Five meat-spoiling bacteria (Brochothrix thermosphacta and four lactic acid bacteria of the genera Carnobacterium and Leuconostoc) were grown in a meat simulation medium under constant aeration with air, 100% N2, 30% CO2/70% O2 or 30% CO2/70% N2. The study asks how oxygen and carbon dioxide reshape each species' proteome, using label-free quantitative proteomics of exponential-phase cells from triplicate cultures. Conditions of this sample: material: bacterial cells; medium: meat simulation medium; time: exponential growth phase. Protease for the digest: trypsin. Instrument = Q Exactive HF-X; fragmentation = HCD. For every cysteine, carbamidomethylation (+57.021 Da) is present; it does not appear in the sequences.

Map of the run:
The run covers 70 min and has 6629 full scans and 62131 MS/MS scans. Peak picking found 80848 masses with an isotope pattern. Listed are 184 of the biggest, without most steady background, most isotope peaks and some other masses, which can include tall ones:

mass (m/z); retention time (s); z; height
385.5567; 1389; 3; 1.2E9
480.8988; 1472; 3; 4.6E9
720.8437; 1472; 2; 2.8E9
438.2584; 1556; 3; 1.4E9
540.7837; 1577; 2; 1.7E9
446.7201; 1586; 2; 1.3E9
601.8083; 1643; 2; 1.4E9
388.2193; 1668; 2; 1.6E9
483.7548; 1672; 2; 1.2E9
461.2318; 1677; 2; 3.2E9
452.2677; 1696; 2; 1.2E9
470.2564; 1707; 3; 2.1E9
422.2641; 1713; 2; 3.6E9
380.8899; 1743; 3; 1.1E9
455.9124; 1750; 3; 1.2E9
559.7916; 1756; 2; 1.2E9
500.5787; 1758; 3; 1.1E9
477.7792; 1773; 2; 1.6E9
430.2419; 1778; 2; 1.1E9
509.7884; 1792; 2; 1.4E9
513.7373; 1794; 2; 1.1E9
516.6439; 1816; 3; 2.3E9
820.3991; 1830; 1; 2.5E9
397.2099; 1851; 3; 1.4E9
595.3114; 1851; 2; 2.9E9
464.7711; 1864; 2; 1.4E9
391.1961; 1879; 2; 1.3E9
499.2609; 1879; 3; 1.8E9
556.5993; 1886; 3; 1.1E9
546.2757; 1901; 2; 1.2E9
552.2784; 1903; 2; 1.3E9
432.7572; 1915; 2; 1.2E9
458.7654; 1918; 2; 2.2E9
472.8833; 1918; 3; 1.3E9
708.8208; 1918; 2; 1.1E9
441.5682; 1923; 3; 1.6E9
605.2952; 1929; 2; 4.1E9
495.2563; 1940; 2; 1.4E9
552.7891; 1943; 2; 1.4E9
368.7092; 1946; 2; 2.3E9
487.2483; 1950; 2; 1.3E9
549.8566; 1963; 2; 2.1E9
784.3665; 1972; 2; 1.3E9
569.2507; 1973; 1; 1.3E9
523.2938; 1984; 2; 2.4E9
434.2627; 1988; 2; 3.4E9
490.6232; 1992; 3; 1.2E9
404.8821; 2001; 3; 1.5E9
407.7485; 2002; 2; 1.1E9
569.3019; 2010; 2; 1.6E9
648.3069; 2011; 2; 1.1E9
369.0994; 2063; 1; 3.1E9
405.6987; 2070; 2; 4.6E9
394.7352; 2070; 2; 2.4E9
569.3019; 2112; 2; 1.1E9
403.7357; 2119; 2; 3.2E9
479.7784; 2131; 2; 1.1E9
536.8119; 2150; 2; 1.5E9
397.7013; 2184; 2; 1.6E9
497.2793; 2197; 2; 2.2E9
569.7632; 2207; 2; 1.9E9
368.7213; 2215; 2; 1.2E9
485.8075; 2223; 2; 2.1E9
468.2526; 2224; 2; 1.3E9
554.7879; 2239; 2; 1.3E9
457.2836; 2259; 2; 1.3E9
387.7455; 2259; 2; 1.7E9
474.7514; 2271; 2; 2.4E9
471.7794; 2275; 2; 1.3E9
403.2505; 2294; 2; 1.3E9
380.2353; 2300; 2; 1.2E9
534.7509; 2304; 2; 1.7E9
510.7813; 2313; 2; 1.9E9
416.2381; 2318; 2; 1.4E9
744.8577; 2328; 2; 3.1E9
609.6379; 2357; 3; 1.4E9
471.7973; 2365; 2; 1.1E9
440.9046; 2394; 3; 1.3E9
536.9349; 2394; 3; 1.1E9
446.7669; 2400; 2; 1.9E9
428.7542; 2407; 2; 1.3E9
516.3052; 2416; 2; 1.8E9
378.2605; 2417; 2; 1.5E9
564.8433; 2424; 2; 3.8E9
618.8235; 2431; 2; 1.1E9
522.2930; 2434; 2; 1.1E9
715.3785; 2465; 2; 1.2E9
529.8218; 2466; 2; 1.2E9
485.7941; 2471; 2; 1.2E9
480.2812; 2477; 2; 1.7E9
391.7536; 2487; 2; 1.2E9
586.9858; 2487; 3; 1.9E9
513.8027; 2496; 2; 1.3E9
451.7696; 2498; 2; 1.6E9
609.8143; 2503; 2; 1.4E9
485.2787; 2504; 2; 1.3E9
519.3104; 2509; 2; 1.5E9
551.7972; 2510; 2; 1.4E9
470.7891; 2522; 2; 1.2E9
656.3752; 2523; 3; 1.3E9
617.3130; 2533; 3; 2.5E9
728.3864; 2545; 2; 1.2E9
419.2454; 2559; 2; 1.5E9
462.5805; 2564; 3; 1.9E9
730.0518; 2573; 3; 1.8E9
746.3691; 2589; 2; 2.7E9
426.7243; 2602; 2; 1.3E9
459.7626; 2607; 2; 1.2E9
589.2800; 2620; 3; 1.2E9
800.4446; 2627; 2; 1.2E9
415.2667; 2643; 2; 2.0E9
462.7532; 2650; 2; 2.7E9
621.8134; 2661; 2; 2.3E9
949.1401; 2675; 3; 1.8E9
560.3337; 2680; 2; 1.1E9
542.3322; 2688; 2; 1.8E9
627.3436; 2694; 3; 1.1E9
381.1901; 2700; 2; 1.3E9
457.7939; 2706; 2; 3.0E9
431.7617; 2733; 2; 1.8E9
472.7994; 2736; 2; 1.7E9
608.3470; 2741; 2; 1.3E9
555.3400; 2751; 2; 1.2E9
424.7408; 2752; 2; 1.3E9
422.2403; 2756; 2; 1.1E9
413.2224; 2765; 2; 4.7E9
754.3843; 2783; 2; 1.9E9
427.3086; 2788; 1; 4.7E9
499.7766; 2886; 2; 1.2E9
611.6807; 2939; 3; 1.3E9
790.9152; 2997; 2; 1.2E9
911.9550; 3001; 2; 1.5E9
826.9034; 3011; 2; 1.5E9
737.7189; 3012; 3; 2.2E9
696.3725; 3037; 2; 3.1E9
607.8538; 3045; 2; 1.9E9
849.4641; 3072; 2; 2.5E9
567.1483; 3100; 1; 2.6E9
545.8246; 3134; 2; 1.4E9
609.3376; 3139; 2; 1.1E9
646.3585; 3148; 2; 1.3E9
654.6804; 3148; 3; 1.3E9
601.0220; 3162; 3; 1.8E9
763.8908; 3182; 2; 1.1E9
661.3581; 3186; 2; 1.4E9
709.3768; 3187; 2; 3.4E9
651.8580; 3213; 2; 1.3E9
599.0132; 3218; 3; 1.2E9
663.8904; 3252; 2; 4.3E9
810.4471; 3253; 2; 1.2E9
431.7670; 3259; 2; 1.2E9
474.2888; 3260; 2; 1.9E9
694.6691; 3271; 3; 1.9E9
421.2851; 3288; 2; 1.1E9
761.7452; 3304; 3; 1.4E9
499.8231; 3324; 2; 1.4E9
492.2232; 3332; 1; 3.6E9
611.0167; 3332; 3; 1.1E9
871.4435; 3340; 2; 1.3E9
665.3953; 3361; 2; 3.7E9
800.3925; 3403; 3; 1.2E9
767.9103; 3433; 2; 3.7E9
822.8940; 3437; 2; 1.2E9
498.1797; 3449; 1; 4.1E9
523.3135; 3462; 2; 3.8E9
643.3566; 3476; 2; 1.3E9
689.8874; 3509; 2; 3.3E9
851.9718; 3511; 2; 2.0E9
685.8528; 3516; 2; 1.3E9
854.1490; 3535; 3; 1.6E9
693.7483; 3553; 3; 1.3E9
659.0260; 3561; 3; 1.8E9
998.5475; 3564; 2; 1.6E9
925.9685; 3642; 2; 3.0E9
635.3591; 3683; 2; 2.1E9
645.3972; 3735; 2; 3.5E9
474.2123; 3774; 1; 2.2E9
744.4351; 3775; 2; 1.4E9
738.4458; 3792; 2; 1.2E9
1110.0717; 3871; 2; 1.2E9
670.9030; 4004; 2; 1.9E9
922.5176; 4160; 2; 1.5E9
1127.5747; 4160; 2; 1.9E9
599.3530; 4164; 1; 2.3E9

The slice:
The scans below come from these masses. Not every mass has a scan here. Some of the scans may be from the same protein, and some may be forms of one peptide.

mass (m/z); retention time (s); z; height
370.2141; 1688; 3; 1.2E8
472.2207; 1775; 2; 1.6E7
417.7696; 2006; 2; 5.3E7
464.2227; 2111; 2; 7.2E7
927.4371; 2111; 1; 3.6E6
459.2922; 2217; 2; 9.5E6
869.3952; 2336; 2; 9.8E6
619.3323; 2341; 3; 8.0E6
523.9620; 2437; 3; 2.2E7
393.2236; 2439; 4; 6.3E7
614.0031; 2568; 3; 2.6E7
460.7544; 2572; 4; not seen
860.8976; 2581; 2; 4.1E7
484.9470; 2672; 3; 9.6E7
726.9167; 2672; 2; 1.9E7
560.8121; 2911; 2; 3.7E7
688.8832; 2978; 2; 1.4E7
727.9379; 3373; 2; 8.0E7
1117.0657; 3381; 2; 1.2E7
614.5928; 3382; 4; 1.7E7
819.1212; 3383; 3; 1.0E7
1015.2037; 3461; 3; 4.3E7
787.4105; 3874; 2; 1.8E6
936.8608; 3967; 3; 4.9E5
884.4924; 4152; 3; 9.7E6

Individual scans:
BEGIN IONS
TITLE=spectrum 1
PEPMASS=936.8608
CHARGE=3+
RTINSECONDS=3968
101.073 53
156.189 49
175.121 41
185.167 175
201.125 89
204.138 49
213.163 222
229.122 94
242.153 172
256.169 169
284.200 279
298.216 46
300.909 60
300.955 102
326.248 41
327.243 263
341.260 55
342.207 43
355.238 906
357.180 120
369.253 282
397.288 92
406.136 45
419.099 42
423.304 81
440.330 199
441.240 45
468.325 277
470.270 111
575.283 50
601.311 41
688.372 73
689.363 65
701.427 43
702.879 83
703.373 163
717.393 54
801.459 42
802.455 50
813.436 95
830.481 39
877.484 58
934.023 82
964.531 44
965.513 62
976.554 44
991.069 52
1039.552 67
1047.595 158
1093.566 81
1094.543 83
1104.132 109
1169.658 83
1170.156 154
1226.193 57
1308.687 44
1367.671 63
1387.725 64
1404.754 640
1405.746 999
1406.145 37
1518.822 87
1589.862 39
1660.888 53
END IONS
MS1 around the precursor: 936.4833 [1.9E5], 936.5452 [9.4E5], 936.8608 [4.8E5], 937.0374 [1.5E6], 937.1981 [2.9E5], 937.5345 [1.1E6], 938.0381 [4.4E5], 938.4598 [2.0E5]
Candidate: DLQLMINLLKPTYFIPVQGEYRR picked at isotope +1
Chance of being right: 0.90
Protein: Ribonuclease J (rnj, A0AAW9K6W0)
Interpreted peaks:
101.073 → immonium Q
175.121 → y1
201.125 → a2
229.122 → b2
357.180 → b3
470.270 → b4
601.311 → b5
813.436 → y13++
877.484 → y14++
934.023 → y15++
1047.595 → y17++
1104.132 → y18++
1169.658 → y19++
1170.156 → y19++ isotope
1226.193 → y20++

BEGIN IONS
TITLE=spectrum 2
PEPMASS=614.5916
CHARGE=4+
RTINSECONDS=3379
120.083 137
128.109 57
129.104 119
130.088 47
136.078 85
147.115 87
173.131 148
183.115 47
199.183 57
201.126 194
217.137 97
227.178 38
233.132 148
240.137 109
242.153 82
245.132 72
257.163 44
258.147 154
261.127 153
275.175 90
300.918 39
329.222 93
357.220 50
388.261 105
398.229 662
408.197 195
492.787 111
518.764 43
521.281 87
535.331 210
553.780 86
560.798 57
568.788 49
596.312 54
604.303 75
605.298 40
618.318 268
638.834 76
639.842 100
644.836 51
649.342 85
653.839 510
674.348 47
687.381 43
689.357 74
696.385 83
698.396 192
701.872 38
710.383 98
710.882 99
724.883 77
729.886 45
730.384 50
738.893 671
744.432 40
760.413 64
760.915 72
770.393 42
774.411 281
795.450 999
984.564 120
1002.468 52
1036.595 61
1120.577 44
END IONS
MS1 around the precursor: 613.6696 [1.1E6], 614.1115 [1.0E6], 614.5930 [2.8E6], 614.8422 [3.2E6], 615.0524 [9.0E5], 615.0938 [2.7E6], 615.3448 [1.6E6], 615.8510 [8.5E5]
Candidate: VTGVFLTHGHADAIGALPYFLQK
Chance of being right: 0.99
Protein: Ribonuclease J (rnj, A0AAW9K6W0)
Interpreted peaks:
120.083 → immonium F
129.104 → y1-H2O
130.088 → y1-NH3
136.078 → immonium Y
147.115 → y1
173.131 → a2
183.115 → b2-H2O
201.126 → b2
233.132 → PY-CO internal
240.137 → b3-H2O
242.153 → LQ internal
257.163 → y2-H2O
258.147 → b3
261.127 → PY internal
275.175 → y2
329.222 → a4
357.220 → b4
388.261 → y3
398.229 → y6++
408.197 → PYF internal
521.281 → LPYF internal
535.331 → y4
618.318 → b12++
644.836 → b13-H2O++
649.342 → PYFLQ internal
653.839 → b13++
698.396 → y5
710.383 → b14++
710.882 → b14++ isotope
729.886 → b15-H2O++
730.384 → b15-H2O++ isotope
738.893 → b15++
774.411 → b16++
795.450 → y6
1036.595 → y9

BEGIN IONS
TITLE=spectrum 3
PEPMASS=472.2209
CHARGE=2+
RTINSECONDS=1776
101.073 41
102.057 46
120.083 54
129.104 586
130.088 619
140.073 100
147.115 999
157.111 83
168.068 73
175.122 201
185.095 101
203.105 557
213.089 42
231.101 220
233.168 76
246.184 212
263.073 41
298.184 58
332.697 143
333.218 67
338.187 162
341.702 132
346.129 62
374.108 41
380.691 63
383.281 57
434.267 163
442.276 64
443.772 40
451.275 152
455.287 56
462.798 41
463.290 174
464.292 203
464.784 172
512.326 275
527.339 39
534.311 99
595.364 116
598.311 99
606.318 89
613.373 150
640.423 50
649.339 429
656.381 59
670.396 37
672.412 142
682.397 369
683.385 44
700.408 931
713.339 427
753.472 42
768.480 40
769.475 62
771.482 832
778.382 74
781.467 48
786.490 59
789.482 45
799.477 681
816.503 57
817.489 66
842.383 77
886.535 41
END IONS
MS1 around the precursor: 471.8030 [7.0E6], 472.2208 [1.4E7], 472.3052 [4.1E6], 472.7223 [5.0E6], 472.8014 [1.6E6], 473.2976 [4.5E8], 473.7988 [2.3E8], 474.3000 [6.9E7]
Candidate: TEDM(ox)IYR
Chance of being right: 0.99
Protein: Ribonuclease J (rnj, A0AAW9K6W0)
Interpreted peaks:
102.057 → immonium E
157.111 → y1-H2O
175.122 → y1
203.105 → a2
213.089 → b2-H2O
231.101 → b2
338.187 → y2
346.129 → b3
451.275 → y3
534.311 → y4-CH4SO
598.311 → y4
649.339 → y5-CH4SO
713.339 → y5
778.382 → y6-CH4SO
842.383 → y6
Likely interfering peptide: RTVVALQR (2+), giving b5 527.339, b6 640.423, b7 768.480, y7 786.490

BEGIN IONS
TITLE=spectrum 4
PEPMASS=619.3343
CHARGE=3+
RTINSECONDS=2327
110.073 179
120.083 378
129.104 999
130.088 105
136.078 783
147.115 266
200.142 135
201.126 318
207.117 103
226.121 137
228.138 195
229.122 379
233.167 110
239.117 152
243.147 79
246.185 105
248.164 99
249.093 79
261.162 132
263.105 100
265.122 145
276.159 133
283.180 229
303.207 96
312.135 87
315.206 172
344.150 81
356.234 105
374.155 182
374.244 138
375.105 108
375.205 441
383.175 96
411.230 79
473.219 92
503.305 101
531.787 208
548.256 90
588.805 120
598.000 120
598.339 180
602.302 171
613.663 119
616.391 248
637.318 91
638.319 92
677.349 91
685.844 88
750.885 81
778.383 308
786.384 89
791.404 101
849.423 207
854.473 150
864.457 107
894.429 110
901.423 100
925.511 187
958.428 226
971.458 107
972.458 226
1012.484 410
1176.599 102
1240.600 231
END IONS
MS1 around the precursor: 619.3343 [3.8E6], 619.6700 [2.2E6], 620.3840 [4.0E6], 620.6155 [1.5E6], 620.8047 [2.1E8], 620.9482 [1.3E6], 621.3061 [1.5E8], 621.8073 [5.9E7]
Candidate: KNIFIPGKGDVM(ox)EYTK
Chance of being right: 0.99
Protein: Ribonuclease J (rnj, A0AAW9K6W0)
Interpreted peaks:
120.083 → immonium F
129.104 → y1-H2O
130.088 → y1-NH3
136.078 → immonium Y
147.115 → y1
226.121 → b2-NH3
243.147 → b2
248.164 → y2
283.180 → PGK internal
356.234 → b3
375.205 → NIF internal
411.230 → y3
503.305 → b4
598.000 → precursor-CH4SO+++
598.339 → precursor-CH4SO+++ isotope
613.663 → precursor-NH3+++
616.391 → b5
677.349 → y12++
750.885 → y13++
786.384 → y6
864.457 → y15++
894.429 → y8-CH4SO
958.428 → y8
1176.599 → y11-CH4SO
1240.600 → y11

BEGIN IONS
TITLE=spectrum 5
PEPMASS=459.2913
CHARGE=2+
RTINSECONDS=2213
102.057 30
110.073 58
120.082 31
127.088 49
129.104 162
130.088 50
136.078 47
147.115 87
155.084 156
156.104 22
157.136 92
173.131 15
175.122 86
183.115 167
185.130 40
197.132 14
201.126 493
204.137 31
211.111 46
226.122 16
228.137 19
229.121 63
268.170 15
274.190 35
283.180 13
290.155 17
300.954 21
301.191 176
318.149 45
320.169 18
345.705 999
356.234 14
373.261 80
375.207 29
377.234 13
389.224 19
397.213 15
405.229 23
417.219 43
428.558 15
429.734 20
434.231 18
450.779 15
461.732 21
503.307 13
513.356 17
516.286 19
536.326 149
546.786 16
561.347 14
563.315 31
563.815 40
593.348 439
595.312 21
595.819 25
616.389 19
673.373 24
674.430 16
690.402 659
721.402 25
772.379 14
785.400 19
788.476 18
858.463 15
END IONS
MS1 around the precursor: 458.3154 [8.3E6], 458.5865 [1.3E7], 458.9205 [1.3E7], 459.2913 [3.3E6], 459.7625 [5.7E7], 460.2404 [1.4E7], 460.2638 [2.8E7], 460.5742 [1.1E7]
Candidate: KNIFIPGK picked at isotope +1
Chance of being right: 0.90
Protein: Ribonuclease J (rnj, A0AAW9K6W0)
Interpreted peaks:
120.082 → immonium F
129.104 → y1-H2O
130.088 → y1-NH3
147.115 → y1
204.137 → y2
226.122 → b2-NH3
283.180 → y3-H2O
301.191 → y3
356.234 → b3
503.307 → b4
561.347 → y5
616.389 → b5
674.430 → y6
788.476 → y7

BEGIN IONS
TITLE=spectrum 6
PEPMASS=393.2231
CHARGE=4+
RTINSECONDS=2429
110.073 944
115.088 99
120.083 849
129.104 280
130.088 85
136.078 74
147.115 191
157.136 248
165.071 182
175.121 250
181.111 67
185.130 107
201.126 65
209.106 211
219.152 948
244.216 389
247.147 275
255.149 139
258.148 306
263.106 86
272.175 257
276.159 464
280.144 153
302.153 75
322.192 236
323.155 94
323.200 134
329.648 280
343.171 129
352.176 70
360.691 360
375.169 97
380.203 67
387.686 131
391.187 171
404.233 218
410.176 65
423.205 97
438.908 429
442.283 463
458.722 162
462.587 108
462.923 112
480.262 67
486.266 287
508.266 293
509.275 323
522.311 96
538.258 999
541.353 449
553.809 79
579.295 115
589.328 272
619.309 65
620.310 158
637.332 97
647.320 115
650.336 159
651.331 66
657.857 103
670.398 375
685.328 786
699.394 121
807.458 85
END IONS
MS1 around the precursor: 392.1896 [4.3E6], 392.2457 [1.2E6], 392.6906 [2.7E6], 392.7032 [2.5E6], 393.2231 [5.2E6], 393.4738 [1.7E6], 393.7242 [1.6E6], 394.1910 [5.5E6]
Candidate: LAAHADLAHEVGIPR
Chance of being right: 0.99
Protein: Ribonuclease J (rnj, A0AAW9K6W0)
Interpreted peaks:
110.073 → immonium H
157.136 → a2
175.121 → y1
185.130 → b2
255.149 → y2-NH3
272.175 → y2
280.144 → AAH internal
322.192 → LAH internal
404.233 → y7++
423.205 → HEVG internal
438.908 → y12+++
442.283 → y4
462.587 → y13+++
462.923 → y13+++ isotope
486.266 → y14+++
541.353 → y5
553.809 → y10++
579.295 → b6
589.328 → y11++
657.857 → y12++
670.398 → y6
807.458 → y7

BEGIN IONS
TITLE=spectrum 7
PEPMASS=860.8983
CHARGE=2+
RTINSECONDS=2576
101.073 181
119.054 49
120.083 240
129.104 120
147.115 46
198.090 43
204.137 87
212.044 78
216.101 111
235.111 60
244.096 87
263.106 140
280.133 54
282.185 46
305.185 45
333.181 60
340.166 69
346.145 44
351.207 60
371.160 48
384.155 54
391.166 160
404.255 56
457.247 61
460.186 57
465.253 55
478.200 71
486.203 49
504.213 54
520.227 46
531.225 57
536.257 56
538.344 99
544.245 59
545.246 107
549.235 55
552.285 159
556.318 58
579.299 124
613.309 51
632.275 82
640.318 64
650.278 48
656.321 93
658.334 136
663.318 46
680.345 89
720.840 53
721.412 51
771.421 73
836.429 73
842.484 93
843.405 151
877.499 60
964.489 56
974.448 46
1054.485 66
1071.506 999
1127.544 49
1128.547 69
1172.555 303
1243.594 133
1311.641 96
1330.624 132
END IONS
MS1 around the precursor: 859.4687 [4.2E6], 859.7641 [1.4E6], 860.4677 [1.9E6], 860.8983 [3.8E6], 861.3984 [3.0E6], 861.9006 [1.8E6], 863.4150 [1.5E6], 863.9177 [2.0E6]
Candidate: FDQSATPMYQSNFGK
Chance of being right: 0.99
Protein: Ribonuclease J (rnj, A0AAW9K6W0)
Interpreted peaks:
101.073 → immonium Q
120.083 → immonium F
129.104 → y1-H2O
147.115 → y1
198.090 → QS-H2O internal
204.137 → y2
216.101 → QS internal
235.111 → a2
244.096 → DQ internal
263.106 → b2
351.207 → y3
391.166 → b3
460.186 → b4-H2O
465.253 → y4
478.200 → b4
520.227 → PMYQ internal
531.225 → b5-H2O
536.257 → y9++
549.235 → b5
552.285 → y5
632.275 → b6-H2O
663.318 → y6-NH3
680.345 → y6
720.840 → y13-H2O++
843.405 → y7
974.448 → y8
1054.485 → y9-NH3
1071.506 → y9
1172.555 → y10
1243.594 → y11
1330.624 → y12

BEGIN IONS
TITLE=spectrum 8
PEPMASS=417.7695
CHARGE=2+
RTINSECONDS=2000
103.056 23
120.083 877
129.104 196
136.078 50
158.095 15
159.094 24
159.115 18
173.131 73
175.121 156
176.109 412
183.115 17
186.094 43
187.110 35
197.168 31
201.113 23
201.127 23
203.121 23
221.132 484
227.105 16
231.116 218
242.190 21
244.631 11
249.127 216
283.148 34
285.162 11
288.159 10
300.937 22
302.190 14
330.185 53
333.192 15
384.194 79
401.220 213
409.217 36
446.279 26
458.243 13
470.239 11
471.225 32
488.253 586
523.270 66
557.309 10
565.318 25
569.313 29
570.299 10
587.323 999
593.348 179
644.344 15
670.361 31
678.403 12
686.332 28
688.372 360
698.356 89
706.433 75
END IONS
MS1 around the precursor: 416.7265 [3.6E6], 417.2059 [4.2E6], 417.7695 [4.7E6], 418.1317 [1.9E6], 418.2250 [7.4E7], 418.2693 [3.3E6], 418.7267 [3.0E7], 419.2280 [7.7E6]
Candidate: KIFITGR
Chance of being right: 0.98
Protein: Ribonuclease J (rnj, A0AAW9K6W0)
Interpreted peaks:
120.083 → immonium F
158.095 → y1-NH3
175.121 → y1
242.190 → b2
333.192 → y3
446.279 → y4
593.348 → y5
706.433 → y6

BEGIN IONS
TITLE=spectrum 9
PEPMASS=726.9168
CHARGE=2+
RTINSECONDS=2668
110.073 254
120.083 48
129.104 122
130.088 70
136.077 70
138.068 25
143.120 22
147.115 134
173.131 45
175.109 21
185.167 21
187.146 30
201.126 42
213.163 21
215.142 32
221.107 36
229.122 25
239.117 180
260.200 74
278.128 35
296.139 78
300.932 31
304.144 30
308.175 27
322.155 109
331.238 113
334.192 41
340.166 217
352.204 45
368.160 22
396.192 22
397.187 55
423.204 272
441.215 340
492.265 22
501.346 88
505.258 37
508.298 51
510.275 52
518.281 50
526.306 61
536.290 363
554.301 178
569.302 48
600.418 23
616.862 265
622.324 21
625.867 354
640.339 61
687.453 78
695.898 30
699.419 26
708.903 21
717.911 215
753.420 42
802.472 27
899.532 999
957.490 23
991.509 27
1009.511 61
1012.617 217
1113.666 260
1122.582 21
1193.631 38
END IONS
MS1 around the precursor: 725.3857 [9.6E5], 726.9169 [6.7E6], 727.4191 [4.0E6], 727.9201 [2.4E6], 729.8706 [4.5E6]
Candidate: TTHTIPDSVGIALK
Chance of being right: 0.99
Protein: Ribonuclease J (rnj, A0AAW9K6W0)
Interpreted peaks:
110.073 → immonium H
129.104 → y1-H2O
130.088 → y1-NH3
147.115 → y1
175.109 → a2
187.146 → TI-CO internal
215.142 → TI internal
221.107 → TH-H2O internal
239.117 → TH internal
260.200 → y2
322.155 → b3-H2O
331.238 → y3
334.192 → HTI-H2O internal
340.166 → b3
352.204 → HTI internal
423.204 → b4-H2O
441.215 → b4
501.346 → y5
505.258 → b10++
526.306 → a5
536.290 → b5-H2O
554.301 → b5
569.302 → PDSVGI internal
600.418 → y6
616.862 → y12-H2O++
625.867 → y12++
687.453 → y7
717.911 → precursor-H2O++
802.472 → y8
899.532 → y9
1009.511 → b10
1012.617 → y10
1113.666 → y11
1193.631 → b12

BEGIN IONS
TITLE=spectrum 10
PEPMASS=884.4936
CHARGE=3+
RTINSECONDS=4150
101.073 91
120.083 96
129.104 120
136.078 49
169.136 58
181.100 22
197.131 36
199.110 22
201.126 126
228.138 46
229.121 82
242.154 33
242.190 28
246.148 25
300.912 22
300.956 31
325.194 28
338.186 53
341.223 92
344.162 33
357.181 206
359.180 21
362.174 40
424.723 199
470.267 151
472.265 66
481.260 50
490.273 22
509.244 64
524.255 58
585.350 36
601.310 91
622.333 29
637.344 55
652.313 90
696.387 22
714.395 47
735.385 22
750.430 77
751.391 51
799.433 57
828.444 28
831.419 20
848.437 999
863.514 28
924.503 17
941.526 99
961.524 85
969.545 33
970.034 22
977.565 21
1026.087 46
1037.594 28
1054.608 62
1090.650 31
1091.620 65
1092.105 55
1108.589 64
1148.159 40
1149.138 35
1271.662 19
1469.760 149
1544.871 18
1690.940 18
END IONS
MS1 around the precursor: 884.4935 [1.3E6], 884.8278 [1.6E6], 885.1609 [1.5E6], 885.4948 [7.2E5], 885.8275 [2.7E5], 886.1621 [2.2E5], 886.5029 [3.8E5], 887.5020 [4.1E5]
Candidate: DLQLMINLLKPTYFIPVQGEYR
Chance of being right: 0.99
Protein: Ribonuclease J (rnj, A0AAW9K6W0)
Interpreted peaks:
101.073 → immonium Q
120.083 → immonium F
136.078 → immonium Y
169.136 → PV-CO internal
181.100 → PT-H2O internal
197.131 → PV internal
199.110 → PT internal
201.126 → a2
228.138 → IN internal
229.121 → b2
242.154 → LQ internal
242.190 → LK internal
325.194 → PVQ internal
338.186 → y2
341.223 → INL internal
344.162 → PTY-H2O internal
357.181 → b3
359.180 → MIN internal
362.174 → PTY internal
424.723 → y7++
470.267 → b4
472.265 → y8-H2O++
481.260 → y8++
490.273 → KPTY internal
509.244 → PTYF internal
524.255 → y4
601.310 → b5
622.333 → PTYFI internal
652.313 → y5
696.387 → b6-H2O
714.395 → b6
735.385 → y12++
751.391 → y6
799.433 → y13++
828.444 → b7
831.419 → y7-NH3
848.437 → y7
924.503 → b8-NH3
941.526 → b8
961.524 → y8
969.545 → y16++
1026.087 → y17++
1037.594 → b9-NH3
1054.608 → b9
1108.589 → y9
1148.159 → y19++
1149.138 → b20-NH3++
1271.662 → y10
1469.760 → y12
1690.940 → b14

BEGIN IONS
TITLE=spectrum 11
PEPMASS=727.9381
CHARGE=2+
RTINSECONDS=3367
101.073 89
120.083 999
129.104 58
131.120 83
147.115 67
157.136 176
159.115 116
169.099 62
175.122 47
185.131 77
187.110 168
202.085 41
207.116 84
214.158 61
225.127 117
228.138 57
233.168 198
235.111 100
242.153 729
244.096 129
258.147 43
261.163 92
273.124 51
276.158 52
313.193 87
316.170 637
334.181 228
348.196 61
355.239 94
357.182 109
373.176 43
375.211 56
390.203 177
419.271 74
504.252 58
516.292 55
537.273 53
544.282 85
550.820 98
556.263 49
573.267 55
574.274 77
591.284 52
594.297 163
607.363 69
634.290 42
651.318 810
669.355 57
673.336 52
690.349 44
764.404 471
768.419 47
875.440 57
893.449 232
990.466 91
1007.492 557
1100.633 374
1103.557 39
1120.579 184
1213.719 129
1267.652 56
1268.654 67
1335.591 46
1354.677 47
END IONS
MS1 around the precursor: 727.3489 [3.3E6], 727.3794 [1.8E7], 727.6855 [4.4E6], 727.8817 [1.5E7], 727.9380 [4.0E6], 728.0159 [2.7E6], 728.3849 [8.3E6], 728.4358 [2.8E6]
Candidate: IQLPSEELIVSVK
Chance of being right: 0.90
Protein: Ribonuclease J (rnj, A0AAW9K6W0)
Interpreted peaks:
101.073 → immonium Q
129.104 → y1-H2O
147.115 → y1
214.158 → a2
225.127 → b2-NH3
242.153 → b2
355.239 → b3
550.820 → y10++
607.363 → y11++
669.355 → PSEELI internal
1100.633 → y10
1213.719 → y11

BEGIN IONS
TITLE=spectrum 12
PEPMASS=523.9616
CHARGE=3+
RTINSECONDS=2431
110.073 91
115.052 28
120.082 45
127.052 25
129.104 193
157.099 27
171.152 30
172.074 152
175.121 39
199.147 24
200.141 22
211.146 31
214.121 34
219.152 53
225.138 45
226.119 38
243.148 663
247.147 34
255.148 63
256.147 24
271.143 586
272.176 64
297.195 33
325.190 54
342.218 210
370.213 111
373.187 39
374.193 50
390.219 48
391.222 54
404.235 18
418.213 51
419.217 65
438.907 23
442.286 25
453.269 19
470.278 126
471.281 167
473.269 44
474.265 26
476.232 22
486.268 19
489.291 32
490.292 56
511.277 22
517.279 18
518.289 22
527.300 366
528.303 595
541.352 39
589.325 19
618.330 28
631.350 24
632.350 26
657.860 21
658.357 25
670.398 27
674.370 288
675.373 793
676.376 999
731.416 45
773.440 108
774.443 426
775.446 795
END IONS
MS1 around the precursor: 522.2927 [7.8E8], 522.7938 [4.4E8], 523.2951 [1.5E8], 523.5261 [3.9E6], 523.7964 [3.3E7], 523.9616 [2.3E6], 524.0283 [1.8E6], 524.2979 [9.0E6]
Same neutral mass as scan 6, in a different charge state and at about the same time. Shared peaks include that scan's y4, y5, y6, y7++, y11++, y12++, y12+++ and y14+++.
Candidate: LAAHADLAHEVGIPR
Chance of being right: 0.90
Protein: Ribonuclease J (rnj, A0AAW9K6W0)
Interpreted peaks:
110.073 → immonium H
175.121 → y1
255.148 → y2-NH3
272.176 → y2
404.235 → y7++
438.907 → y12+++
442.286 → y4
486.268 → y14+++
518.289 → precursor-NH3+++
541.352 → y5
589.325 → y11++
657.860 → y12++
658.357 → y12++ isotope
670.398 → y6
674.370 → b7-H2O

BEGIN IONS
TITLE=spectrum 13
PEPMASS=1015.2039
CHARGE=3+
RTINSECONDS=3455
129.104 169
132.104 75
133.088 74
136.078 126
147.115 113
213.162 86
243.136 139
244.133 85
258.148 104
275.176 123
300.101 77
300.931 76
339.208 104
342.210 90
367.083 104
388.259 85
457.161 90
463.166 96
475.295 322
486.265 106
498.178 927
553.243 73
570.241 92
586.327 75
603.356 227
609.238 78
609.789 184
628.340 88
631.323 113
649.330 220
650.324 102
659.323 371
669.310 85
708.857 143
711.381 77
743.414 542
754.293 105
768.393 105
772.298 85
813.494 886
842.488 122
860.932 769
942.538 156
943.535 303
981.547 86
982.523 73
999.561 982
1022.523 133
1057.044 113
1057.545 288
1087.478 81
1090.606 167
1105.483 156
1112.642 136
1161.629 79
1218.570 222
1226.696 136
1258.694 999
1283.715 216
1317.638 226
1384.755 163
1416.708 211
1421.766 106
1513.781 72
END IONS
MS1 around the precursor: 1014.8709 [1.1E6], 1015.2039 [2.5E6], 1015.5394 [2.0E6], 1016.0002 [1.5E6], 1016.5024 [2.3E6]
Candidate: EIDKYPDDEIVVLETGNLGEPIQSLQK picked at isotope +1
Chance of being right: 0.99
Protein: Ribonuclease J (rnj, A0AAW9K6W0)
Interpreted peaks:
129.104 → y1-H2O
136.078 → immonium Y
147.115 → y1
213.162 → IV internal
243.136 → b2
244.133 → DK internal
258.148 → y2-NH3
275.176 → y2
339.208 → PIQ internal
388.259 → y3
457.161 → PDDE internal
475.295 → y4
486.265 → b4
553.243 → b9++
586.327 → y5-NH3
603.356 → y5
609.789 → b10++
631.323 → b5-H2O
649.330 → b5
650.324 → b11-H2O++
659.323 → b11++
708.857 → b12++
813.494 → y7
942.538 → y8
943.535 → y8 isotope
981.547 → y9-H2O
982.523 → y9-NH3
999.561 → y9
1022.523 → b18++
1087.478 → b9-H2O
1105.483 → b9
1112.642 → y10
1218.570 → b10
1226.696 → y11
1283.715 → y12
1317.638 → b11
1384.755 → y13
1416.708 → b12

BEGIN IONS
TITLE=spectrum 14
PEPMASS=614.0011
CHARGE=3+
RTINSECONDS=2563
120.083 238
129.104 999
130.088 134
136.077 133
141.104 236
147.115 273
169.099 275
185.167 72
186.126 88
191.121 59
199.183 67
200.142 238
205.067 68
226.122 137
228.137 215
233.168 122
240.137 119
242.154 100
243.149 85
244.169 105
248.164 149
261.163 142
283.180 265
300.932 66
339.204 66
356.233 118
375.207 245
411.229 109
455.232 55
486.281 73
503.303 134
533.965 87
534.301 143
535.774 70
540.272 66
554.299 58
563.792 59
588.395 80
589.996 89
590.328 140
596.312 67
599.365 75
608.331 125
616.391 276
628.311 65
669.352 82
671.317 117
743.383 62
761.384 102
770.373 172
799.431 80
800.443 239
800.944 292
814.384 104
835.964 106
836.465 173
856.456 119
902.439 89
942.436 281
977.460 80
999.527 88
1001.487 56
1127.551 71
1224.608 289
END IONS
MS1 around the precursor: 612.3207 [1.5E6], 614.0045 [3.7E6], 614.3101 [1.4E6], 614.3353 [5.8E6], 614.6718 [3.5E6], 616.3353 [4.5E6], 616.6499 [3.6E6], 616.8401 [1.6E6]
Compared with scan 4, this peptide measures about 16.00 Da lighter. Shared peaks include scan 4's b2, b3, b4, b5, y1, y2 and y3. Moved by the same mass, divided by the ion's charge: scan 4's y8 to 942.436, y11 to 1224.608, y12++ to 669.352, y15++ to 856.456.
Candidate: KNIFIPGKGDVMEYTK
Chance of being right: 0.99
Protein: Ribonuclease J (rnj, A0AAW9K6W0)
Interpreted peaks:
120.083 → immonium F
129.104 → y1-H2O
130.088 → y1-NH3
136.077 → immonium Y
147.115 → y1
226.122 → b2-NH3
243.149 → b2
248.164 → y2
283.180 → PGK internal
339.204 → b3-NH3
356.233 → b3
375.207 → NIF internal
411.229 → y3
455.232 → PGKGD internal
486.281 → b4-NH3
503.303 → b4
535.774 → y9++
540.272 → y4
554.299 → PGKGDV internal
588.395 → a5
599.365 → b5-NH3
608.331 → precursor-NH3+++
616.391 → b5
669.352 → y12++
671.317 → y5
799.431 → y14++
856.456 → y15++
942.436 → y8
1127.551 → y10
1224.608 → y11

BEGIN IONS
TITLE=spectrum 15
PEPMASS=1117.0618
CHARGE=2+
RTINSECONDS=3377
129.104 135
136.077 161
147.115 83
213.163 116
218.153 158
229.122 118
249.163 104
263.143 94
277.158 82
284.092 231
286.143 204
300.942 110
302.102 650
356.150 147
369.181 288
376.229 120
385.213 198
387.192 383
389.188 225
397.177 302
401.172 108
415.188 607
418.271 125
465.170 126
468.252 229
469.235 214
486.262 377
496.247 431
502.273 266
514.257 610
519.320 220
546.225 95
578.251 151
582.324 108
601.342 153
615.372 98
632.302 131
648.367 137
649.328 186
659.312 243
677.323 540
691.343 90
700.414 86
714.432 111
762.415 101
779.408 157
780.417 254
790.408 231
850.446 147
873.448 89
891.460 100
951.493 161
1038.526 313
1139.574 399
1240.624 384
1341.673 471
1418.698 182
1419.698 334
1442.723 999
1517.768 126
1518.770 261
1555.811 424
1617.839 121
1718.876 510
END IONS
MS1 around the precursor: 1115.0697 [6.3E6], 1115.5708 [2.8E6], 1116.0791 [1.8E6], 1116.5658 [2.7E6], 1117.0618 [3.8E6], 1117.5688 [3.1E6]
Candidate: EGDLVYITTTTSTAMETTVAK picked at isotope +1
Chance of being right: 0.99
Protein: Ribonuclease J (rnj, A0AAW9K6W0)
Interpreted peaks:
129.104 → y1-H2O
136.077 → immonium Y
147.115 → y1
213.163 → LV internal
218.153 → y2
229.122 → DL internal
249.163 → YI-CO internal
263.143 → VY internal
277.158 → YI internal
284.092 → b3-H2O
286.143 → GDL internal
302.102 → b3
376.229 → LVY internal
385.213 → GDLV internal
387.192 → a4
397.177 → b4-H2O
415.188 → b4
418.271 → y4
486.262 → a5
496.247 → b5-H2O
514.257 → b5
519.320 → y5
648.367 → y6
649.328 → a6
659.312 → b6-H2O
677.323 → b6
762.415 → a7
779.408 → y7
780.417 → y7 isotope
790.408 → b7
850.446 → y8
873.448 → b8-H2O
891.460 → b8
951.493 → y9
1038.526 → y10
1139.574 → y11
1240.624 → y12
1341.673 → y13
1442.723 → y14
1555.811 → y15
1718.876 → y16

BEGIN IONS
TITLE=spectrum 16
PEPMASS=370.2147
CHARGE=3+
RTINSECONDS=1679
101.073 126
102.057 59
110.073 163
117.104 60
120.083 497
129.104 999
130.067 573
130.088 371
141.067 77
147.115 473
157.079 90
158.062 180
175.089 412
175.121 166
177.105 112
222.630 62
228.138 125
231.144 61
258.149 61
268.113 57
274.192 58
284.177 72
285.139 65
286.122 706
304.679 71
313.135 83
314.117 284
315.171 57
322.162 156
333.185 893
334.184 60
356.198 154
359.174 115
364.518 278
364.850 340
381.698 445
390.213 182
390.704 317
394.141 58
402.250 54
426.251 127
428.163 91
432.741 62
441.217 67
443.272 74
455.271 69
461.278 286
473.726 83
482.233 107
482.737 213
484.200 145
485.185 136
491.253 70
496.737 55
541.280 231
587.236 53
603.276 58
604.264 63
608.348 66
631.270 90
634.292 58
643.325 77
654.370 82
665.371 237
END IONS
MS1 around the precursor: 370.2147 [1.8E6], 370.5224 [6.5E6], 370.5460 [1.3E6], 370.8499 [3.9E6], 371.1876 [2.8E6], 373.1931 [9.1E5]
Candidate: VQQVLDAAHK
Chance of being right: 0.99
Protein: Ribonuclease J (rnj, A0AAW9K6W0)
Interpreted peaks:
101.073 → immonium Q
110.073 → immonium H
129.104 → y1-H2O
130.088 → y1-NH3
147.115 → y1
228.138 → b2
284.177 → y2
356.198 → b3
426.251 → y4
432.741 → y8-NH3++
455.271 → b4
541.280 → y5
654.370 → y6
665.371 → b6-H2O

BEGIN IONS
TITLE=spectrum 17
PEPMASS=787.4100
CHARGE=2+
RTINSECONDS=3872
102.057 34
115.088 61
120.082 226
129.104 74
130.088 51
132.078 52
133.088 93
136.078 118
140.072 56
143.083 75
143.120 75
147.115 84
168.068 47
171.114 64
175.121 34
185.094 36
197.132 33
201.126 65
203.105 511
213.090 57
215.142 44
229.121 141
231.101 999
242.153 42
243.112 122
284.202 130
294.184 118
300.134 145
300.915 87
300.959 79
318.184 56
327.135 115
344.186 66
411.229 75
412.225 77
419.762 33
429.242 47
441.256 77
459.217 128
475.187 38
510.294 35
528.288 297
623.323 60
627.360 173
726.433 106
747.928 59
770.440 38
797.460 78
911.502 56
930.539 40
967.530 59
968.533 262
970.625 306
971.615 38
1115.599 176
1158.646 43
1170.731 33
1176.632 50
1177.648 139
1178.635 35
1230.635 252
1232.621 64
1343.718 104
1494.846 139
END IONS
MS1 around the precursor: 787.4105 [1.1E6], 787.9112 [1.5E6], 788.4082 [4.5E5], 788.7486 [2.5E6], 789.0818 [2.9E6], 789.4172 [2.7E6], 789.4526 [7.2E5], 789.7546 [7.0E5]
Candidate: TEIDFGNAVVSFFK
Chance of being right: 0.99
Protein: Ribonuclease J (rnj, A0AAW9K6W0)
Interpreted peaks:
102.057 → immonium E
120.082 → immonium F
129.104 → y1-H2O
130.088 → y1-NH3
143.120 → AV-CO internal
147.115 → y1
171.114 → AV internal
201.126 → ID-CO internal
203.105 → a2
213.090 → b2-H2O
229.121 → ID internal
231.101 → b2
243.112 → GNA internal
294.184 → y2
344.186 → b3
441.256 → y3
459.217 → b4
528.288 → y4
627.360 → y5
726.433 → y6
797.460 → y7
911.502 → y8
968.533 → y9
1115.599 → y10
1230.635 → y11
1343.718 → y12

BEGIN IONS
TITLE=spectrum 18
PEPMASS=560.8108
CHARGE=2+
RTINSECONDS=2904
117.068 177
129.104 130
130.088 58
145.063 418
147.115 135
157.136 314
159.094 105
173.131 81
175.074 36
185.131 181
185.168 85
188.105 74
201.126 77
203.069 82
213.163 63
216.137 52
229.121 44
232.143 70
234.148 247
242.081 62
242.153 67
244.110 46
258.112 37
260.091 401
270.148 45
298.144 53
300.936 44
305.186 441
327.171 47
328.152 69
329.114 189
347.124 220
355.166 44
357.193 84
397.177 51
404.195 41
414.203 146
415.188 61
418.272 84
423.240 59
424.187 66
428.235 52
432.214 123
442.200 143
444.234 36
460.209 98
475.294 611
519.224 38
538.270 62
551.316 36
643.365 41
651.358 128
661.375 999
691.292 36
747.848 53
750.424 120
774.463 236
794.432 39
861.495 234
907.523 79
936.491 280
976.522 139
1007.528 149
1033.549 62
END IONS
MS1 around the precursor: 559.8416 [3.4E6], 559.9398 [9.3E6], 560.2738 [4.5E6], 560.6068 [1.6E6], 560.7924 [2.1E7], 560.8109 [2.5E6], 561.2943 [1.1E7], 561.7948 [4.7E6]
Candidate: IAGEVLDTFR
Chance of being right: 0.99
Protein: Ribonuclease J (rnj, A0AAW9K6W0)
Interpreted peaks:
157.136 → a2
185.131 → b2
242.153 → b3
423.240 → y3
538.270 → y4
651.358 → y5
750.424 → y6
936.491 → y8
1007.528 → y9
Likely interfering peptide: SGDSLWGIASK (2+), giving b2 145.063, y1 147.115, y2 234.148, b3 260.091, y3 305.186, b4 347.124, y4 418.272, b5 460.209, y5 475.294, y6 661.375, y7 774.463, y8 861.495, y9 976.522, y10 1033.549

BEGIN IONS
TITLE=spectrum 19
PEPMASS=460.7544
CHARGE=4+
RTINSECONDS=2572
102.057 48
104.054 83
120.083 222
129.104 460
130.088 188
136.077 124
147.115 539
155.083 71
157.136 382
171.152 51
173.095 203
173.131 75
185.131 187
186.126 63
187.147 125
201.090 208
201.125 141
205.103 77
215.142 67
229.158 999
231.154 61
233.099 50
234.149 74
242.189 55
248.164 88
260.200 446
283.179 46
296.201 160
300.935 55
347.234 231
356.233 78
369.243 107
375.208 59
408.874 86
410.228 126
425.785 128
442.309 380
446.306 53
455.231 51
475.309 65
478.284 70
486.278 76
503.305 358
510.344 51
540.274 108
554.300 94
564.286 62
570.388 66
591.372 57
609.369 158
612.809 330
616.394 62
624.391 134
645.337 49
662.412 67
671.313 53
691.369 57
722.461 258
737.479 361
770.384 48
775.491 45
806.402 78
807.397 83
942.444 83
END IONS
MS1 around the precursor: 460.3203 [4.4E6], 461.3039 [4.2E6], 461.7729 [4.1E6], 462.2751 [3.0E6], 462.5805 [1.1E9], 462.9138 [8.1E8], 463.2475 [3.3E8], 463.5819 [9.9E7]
Same neutral mass as scan 14, in a different charge state and at about the same time. Recurring here: scan 14's b3, b4, b5, y1, y2, y4, y5 and y8.
Candidate: KNIFIPGKGDVMEYTK
Chance of being right: 0.98
Protein: Ribonuclease J (rnj, A0AAW9K6W0)
Interpreted peaks:
102.057 → immonium E
104.054 → immonium M
120.083 → immonium F
129.104 → y1-H2O
130.088 → y1-NH3
136.077 → immonium Y
147.115 → y1
248.164 → y2
283.179 → PGK internal
356.233 → b3
375.208 → NIF internal
408.874 → y11+++
455.231 → PGKGD internal
475.309 → a4
486.278 → b4-NH3
503.305 → b4
540.274 → y4
554.300 → PGKGDV internal
564.286 → y10++
612.809 → y11++
616.394 → b5
671.313 → y5
770.384 → y6
942.444 → y8

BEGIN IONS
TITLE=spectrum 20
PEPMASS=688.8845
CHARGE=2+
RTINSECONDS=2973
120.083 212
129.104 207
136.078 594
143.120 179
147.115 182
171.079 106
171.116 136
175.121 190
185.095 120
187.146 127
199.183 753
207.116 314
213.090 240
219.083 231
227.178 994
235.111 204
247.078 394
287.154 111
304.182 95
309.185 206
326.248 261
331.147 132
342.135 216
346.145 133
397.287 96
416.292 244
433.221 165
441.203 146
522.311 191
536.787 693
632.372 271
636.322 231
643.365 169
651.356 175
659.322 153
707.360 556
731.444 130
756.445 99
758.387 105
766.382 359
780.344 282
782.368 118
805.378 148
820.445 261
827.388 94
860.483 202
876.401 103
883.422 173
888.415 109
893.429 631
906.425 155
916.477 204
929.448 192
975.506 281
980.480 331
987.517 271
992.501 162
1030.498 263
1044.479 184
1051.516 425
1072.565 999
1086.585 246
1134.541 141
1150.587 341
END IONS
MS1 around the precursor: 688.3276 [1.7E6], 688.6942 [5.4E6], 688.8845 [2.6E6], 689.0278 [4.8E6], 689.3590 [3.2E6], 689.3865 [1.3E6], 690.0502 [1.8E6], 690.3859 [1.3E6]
Candidate: IIVACIASNIM(ox)R
Chance of being right: 0.99
Protein: Ribonuclease J (rnj, A0AAW9K6W0)
Interpreted peaks:
175.121 → y1
199.183 → a2
227.178 → b2
326.248 → b3
331.147 → VAC internal
397.287 → b4
636.322 → y5
643.365 → y6-CH4SO
707.360 → y6
756.445 → y7-CH4SO
820.445 → y7
916.477 → y8-CH4SO
980.480 → y8
987.517 → y9-CH4SO
1051.516 → y9
1086.585 → y10-CH4SO
1150.587 → y10

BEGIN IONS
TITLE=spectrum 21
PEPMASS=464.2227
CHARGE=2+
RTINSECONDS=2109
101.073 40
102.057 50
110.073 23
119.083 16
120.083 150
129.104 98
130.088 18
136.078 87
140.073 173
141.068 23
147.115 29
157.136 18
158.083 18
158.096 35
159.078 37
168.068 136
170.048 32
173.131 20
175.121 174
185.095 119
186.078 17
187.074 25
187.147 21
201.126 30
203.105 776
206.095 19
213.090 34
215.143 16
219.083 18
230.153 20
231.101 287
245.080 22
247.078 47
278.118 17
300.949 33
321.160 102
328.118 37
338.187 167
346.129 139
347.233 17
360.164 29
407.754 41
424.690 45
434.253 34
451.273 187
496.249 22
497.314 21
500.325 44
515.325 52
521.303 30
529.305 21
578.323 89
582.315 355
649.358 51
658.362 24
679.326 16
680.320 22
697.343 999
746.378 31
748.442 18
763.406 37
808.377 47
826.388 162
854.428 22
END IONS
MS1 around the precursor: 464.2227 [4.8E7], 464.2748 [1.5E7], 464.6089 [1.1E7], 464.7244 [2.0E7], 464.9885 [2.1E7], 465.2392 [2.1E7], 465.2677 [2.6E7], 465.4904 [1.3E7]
Relative to scan 3, the neutral mass is about 16.00 Da lighter. The peaks in common include that scan's b2, b3, y1, y2 and y3. Moved by the same mass: scan 3's y4 to 582.315, y5 to 697.343, y6 to 826.388.
Candidate: TEDMIYR
Chance of being right: 0.99
Protein: Ribonuclease J (rnj, A0AAW9K6W0)
Interpreted peaks:
102.057 → immonium E
136.078 → immonium Y
158.096 → y1-NH3
175.121 → y1
203.105 → a2
213.090 → b2-H2O
219.083 → DM-CO internal
231.101 → b2
245.080 → ED internal
247.078 → DM internal
321.160 → y2-NH3
328.118 → b3-H2O
338.187 → y2
346.129 → b3
360.164 → DMI internal
451.273 → y3
582.315 → y4
679.326 → y5-H2O
680.320 → y5-NH3
697.343 → y5
808.377 → y6-H2O
826.388 → y6
Likely interfering peptide: TKTIAINAGSSSLK (3+), giving y1 147.115, b2 230.153, y3 347.233, b5 515.325, y5 521.303, y6 578.323, y7 649.358, y8 763.406

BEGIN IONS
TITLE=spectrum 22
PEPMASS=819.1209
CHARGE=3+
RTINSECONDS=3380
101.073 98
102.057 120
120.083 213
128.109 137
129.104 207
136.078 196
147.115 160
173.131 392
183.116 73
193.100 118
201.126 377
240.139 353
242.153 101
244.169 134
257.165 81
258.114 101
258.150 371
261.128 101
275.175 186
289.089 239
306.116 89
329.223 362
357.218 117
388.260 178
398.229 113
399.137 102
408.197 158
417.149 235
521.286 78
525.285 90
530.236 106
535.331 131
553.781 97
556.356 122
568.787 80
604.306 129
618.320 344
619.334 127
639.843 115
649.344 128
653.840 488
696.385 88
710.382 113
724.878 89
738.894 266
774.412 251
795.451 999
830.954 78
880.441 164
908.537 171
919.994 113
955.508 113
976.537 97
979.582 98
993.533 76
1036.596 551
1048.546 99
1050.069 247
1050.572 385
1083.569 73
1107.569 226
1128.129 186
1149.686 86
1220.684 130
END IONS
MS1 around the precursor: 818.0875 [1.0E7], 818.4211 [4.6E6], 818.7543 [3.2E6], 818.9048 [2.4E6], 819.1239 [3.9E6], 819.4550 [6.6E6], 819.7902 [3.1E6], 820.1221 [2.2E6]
Same neutral mass as scan 2, in a different charge state and at about the same time. Recurring here: scan 2's b16++, y1, y2, y3, y4, y6, y6++ and y9.
Candidate: VTGVFLTHGHADAIGALPYFLQK
Chance of being right: 0.99
Protein: Ribonuclease J (rnj, A0AAW9K6W0)
Interpreted peaks:
101.073 → immonium Q
120.083 → immonium F
129.104 → y1-H2O
136.078 → immonium Y
147.115 → y1
173.131 → a2
183.116 → b2-H2O
201.126 → b2
240.139 → b3-H2O
242.153 → LQ internal
257.165 → y2-H2O
258.114 → ADA internal
258.150 → b3
261.128 → PY internal
275.175 → y2
329.223 → a4
357.218 → b4
388.260 → y3
398.229 → y6++
408.197 → PYF internal
521.286 → LPYF internal
525.285 → b10++
535.331 → y4
618.320 → b12++
649.344 → PYFLQ internal
653.840 → b13++
710.382 → b14++
738.894 → b15++
774.412 → b16++
795.451 → y6
830.954 → b17++
908.537 → y7
919.994 → y17++
976.537 → y18++
979.582 → y8
1036.596 → y9
1050.069 → y19++
1050.572 → y19++ isotope
1149.686 → y10

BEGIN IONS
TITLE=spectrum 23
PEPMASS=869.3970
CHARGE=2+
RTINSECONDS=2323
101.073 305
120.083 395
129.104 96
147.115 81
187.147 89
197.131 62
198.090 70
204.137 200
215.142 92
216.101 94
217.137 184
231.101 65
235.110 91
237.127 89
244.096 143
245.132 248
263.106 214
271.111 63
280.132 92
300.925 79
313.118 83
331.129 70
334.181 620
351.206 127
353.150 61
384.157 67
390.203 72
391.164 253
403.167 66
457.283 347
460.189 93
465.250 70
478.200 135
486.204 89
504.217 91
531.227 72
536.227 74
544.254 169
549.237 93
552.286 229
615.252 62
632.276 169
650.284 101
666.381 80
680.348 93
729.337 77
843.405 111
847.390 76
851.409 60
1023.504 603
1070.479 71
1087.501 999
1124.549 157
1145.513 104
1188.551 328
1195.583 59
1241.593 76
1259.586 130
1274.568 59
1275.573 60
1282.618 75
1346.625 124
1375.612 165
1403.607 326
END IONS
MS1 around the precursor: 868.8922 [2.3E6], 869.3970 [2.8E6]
Candidate: FDQSATPM(ox)YQSNFGK picked at isotope +1
Chance of being right: 0.98
Protein: Ribonuclease J (rnj, A0AAW9K6W0)
Interpreted peaks:
101.073 → immonium Q
120.083 → immonium F
129.104 → y1-H2O
147.115 → y1
198.090 → QS-H2O internal
204.137 → y2
216.101 → QS internal
235.110 → a2
244.096 → DQ internal
263.106 → b2
313.118 → DQS-H2O internal
331.129 → DQS internal
334.181 → y3-NH3
351.206 → y3
391.164 → b3
460.189 → b4-H2O
465.250 → y4
478.200 → b4
531.227 → b5-H2O
536.227 → PM(ox)YQ internal
544.254 → y9++
549.237 → b5
552.286 → y5
632.276 → b6-H2O
650.284 → b6
680.348 → y6
729.337 → b7-H2O
843.405 → y7
1023.504 → y9-CH4SO
1070.479 → y9-NH3
1087.501 → y9
1124.549 → y10-CH4SO
1188.551 → y10
1195.583 → y11-CH4SO
1241.593 → y11-H2O
1259.586 → y11
1282.618 → y12-CH4SO
1346.625 → y12

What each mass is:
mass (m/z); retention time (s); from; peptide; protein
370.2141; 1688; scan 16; VQQVLDAAHK; rnj
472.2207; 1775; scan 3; TEDM(ox)IYR; rnj
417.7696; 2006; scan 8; KIFITGR; rnj
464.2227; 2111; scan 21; TEDMIYR; rnj
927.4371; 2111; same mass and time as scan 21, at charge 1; TEDMIYR; rnj
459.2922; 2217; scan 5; KNIFIPGK picked at isotope +1; rnj
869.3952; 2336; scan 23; FDQSATPM(ox)YQSNFGK picked at isotope +1; rnj
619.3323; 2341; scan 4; KNIFIPGKGDVM(ox)EYTK; rnj
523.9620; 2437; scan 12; LAAHADLAHEVGIPR; rnj
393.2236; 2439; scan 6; LAAHADLAHEVGIPR; rnj
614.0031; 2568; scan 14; KNIFIPGKGDVMEYTK; rnj
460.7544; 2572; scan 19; KNIFIPGKGDVMEYTK; rnj
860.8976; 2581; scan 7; FDQSATPMYQSNFGK; rnj
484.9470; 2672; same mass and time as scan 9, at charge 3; TTHTIPDSVGIALK; rnj
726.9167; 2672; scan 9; TTHTIPDSVGIALK; rnj
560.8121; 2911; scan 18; IAGEVLDTFR; rnj
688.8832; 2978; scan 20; IIVACIASNIM(ox)R; rnj
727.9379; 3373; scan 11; IQLPSEELIVSVK; rnj
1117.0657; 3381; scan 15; EGDLVYITTTTSTAMETTVAK picked at isotope +1; rnj
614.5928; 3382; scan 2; VTGVFLTHGHADAIGALPYFLQK; rnj
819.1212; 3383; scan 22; VTGVFLTHGHADAIGALPYFLQK; rnj
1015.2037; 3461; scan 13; EIDKYPDDEIVVLETGNLGEPIQSLQK picked at isotope +1; rnj
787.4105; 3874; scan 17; TEIDFGNAVVSFFK; rnj
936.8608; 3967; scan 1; DLQLMINLLKPTYFIPVQGEYRR picked at isotope +1; rnj
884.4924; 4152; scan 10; DLQLMINLLKPTYFIPVQGEYR; rnj

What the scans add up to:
- Scans 1, 2, 3, 4, 5, 6, 7, 8, 9, 10, 11, 12, 13, 14, 15, 16, 17, 18, 19, 20, 21, 22 and 23: 17 peptides of Ribonuclease J (rnj, A0AAW9K6W0). These scans cover residues 62-84, 122-149, 163-177, 208-217, 223-244, 248-254, 269-308, 321-348 and 370-423 of its 563 residues.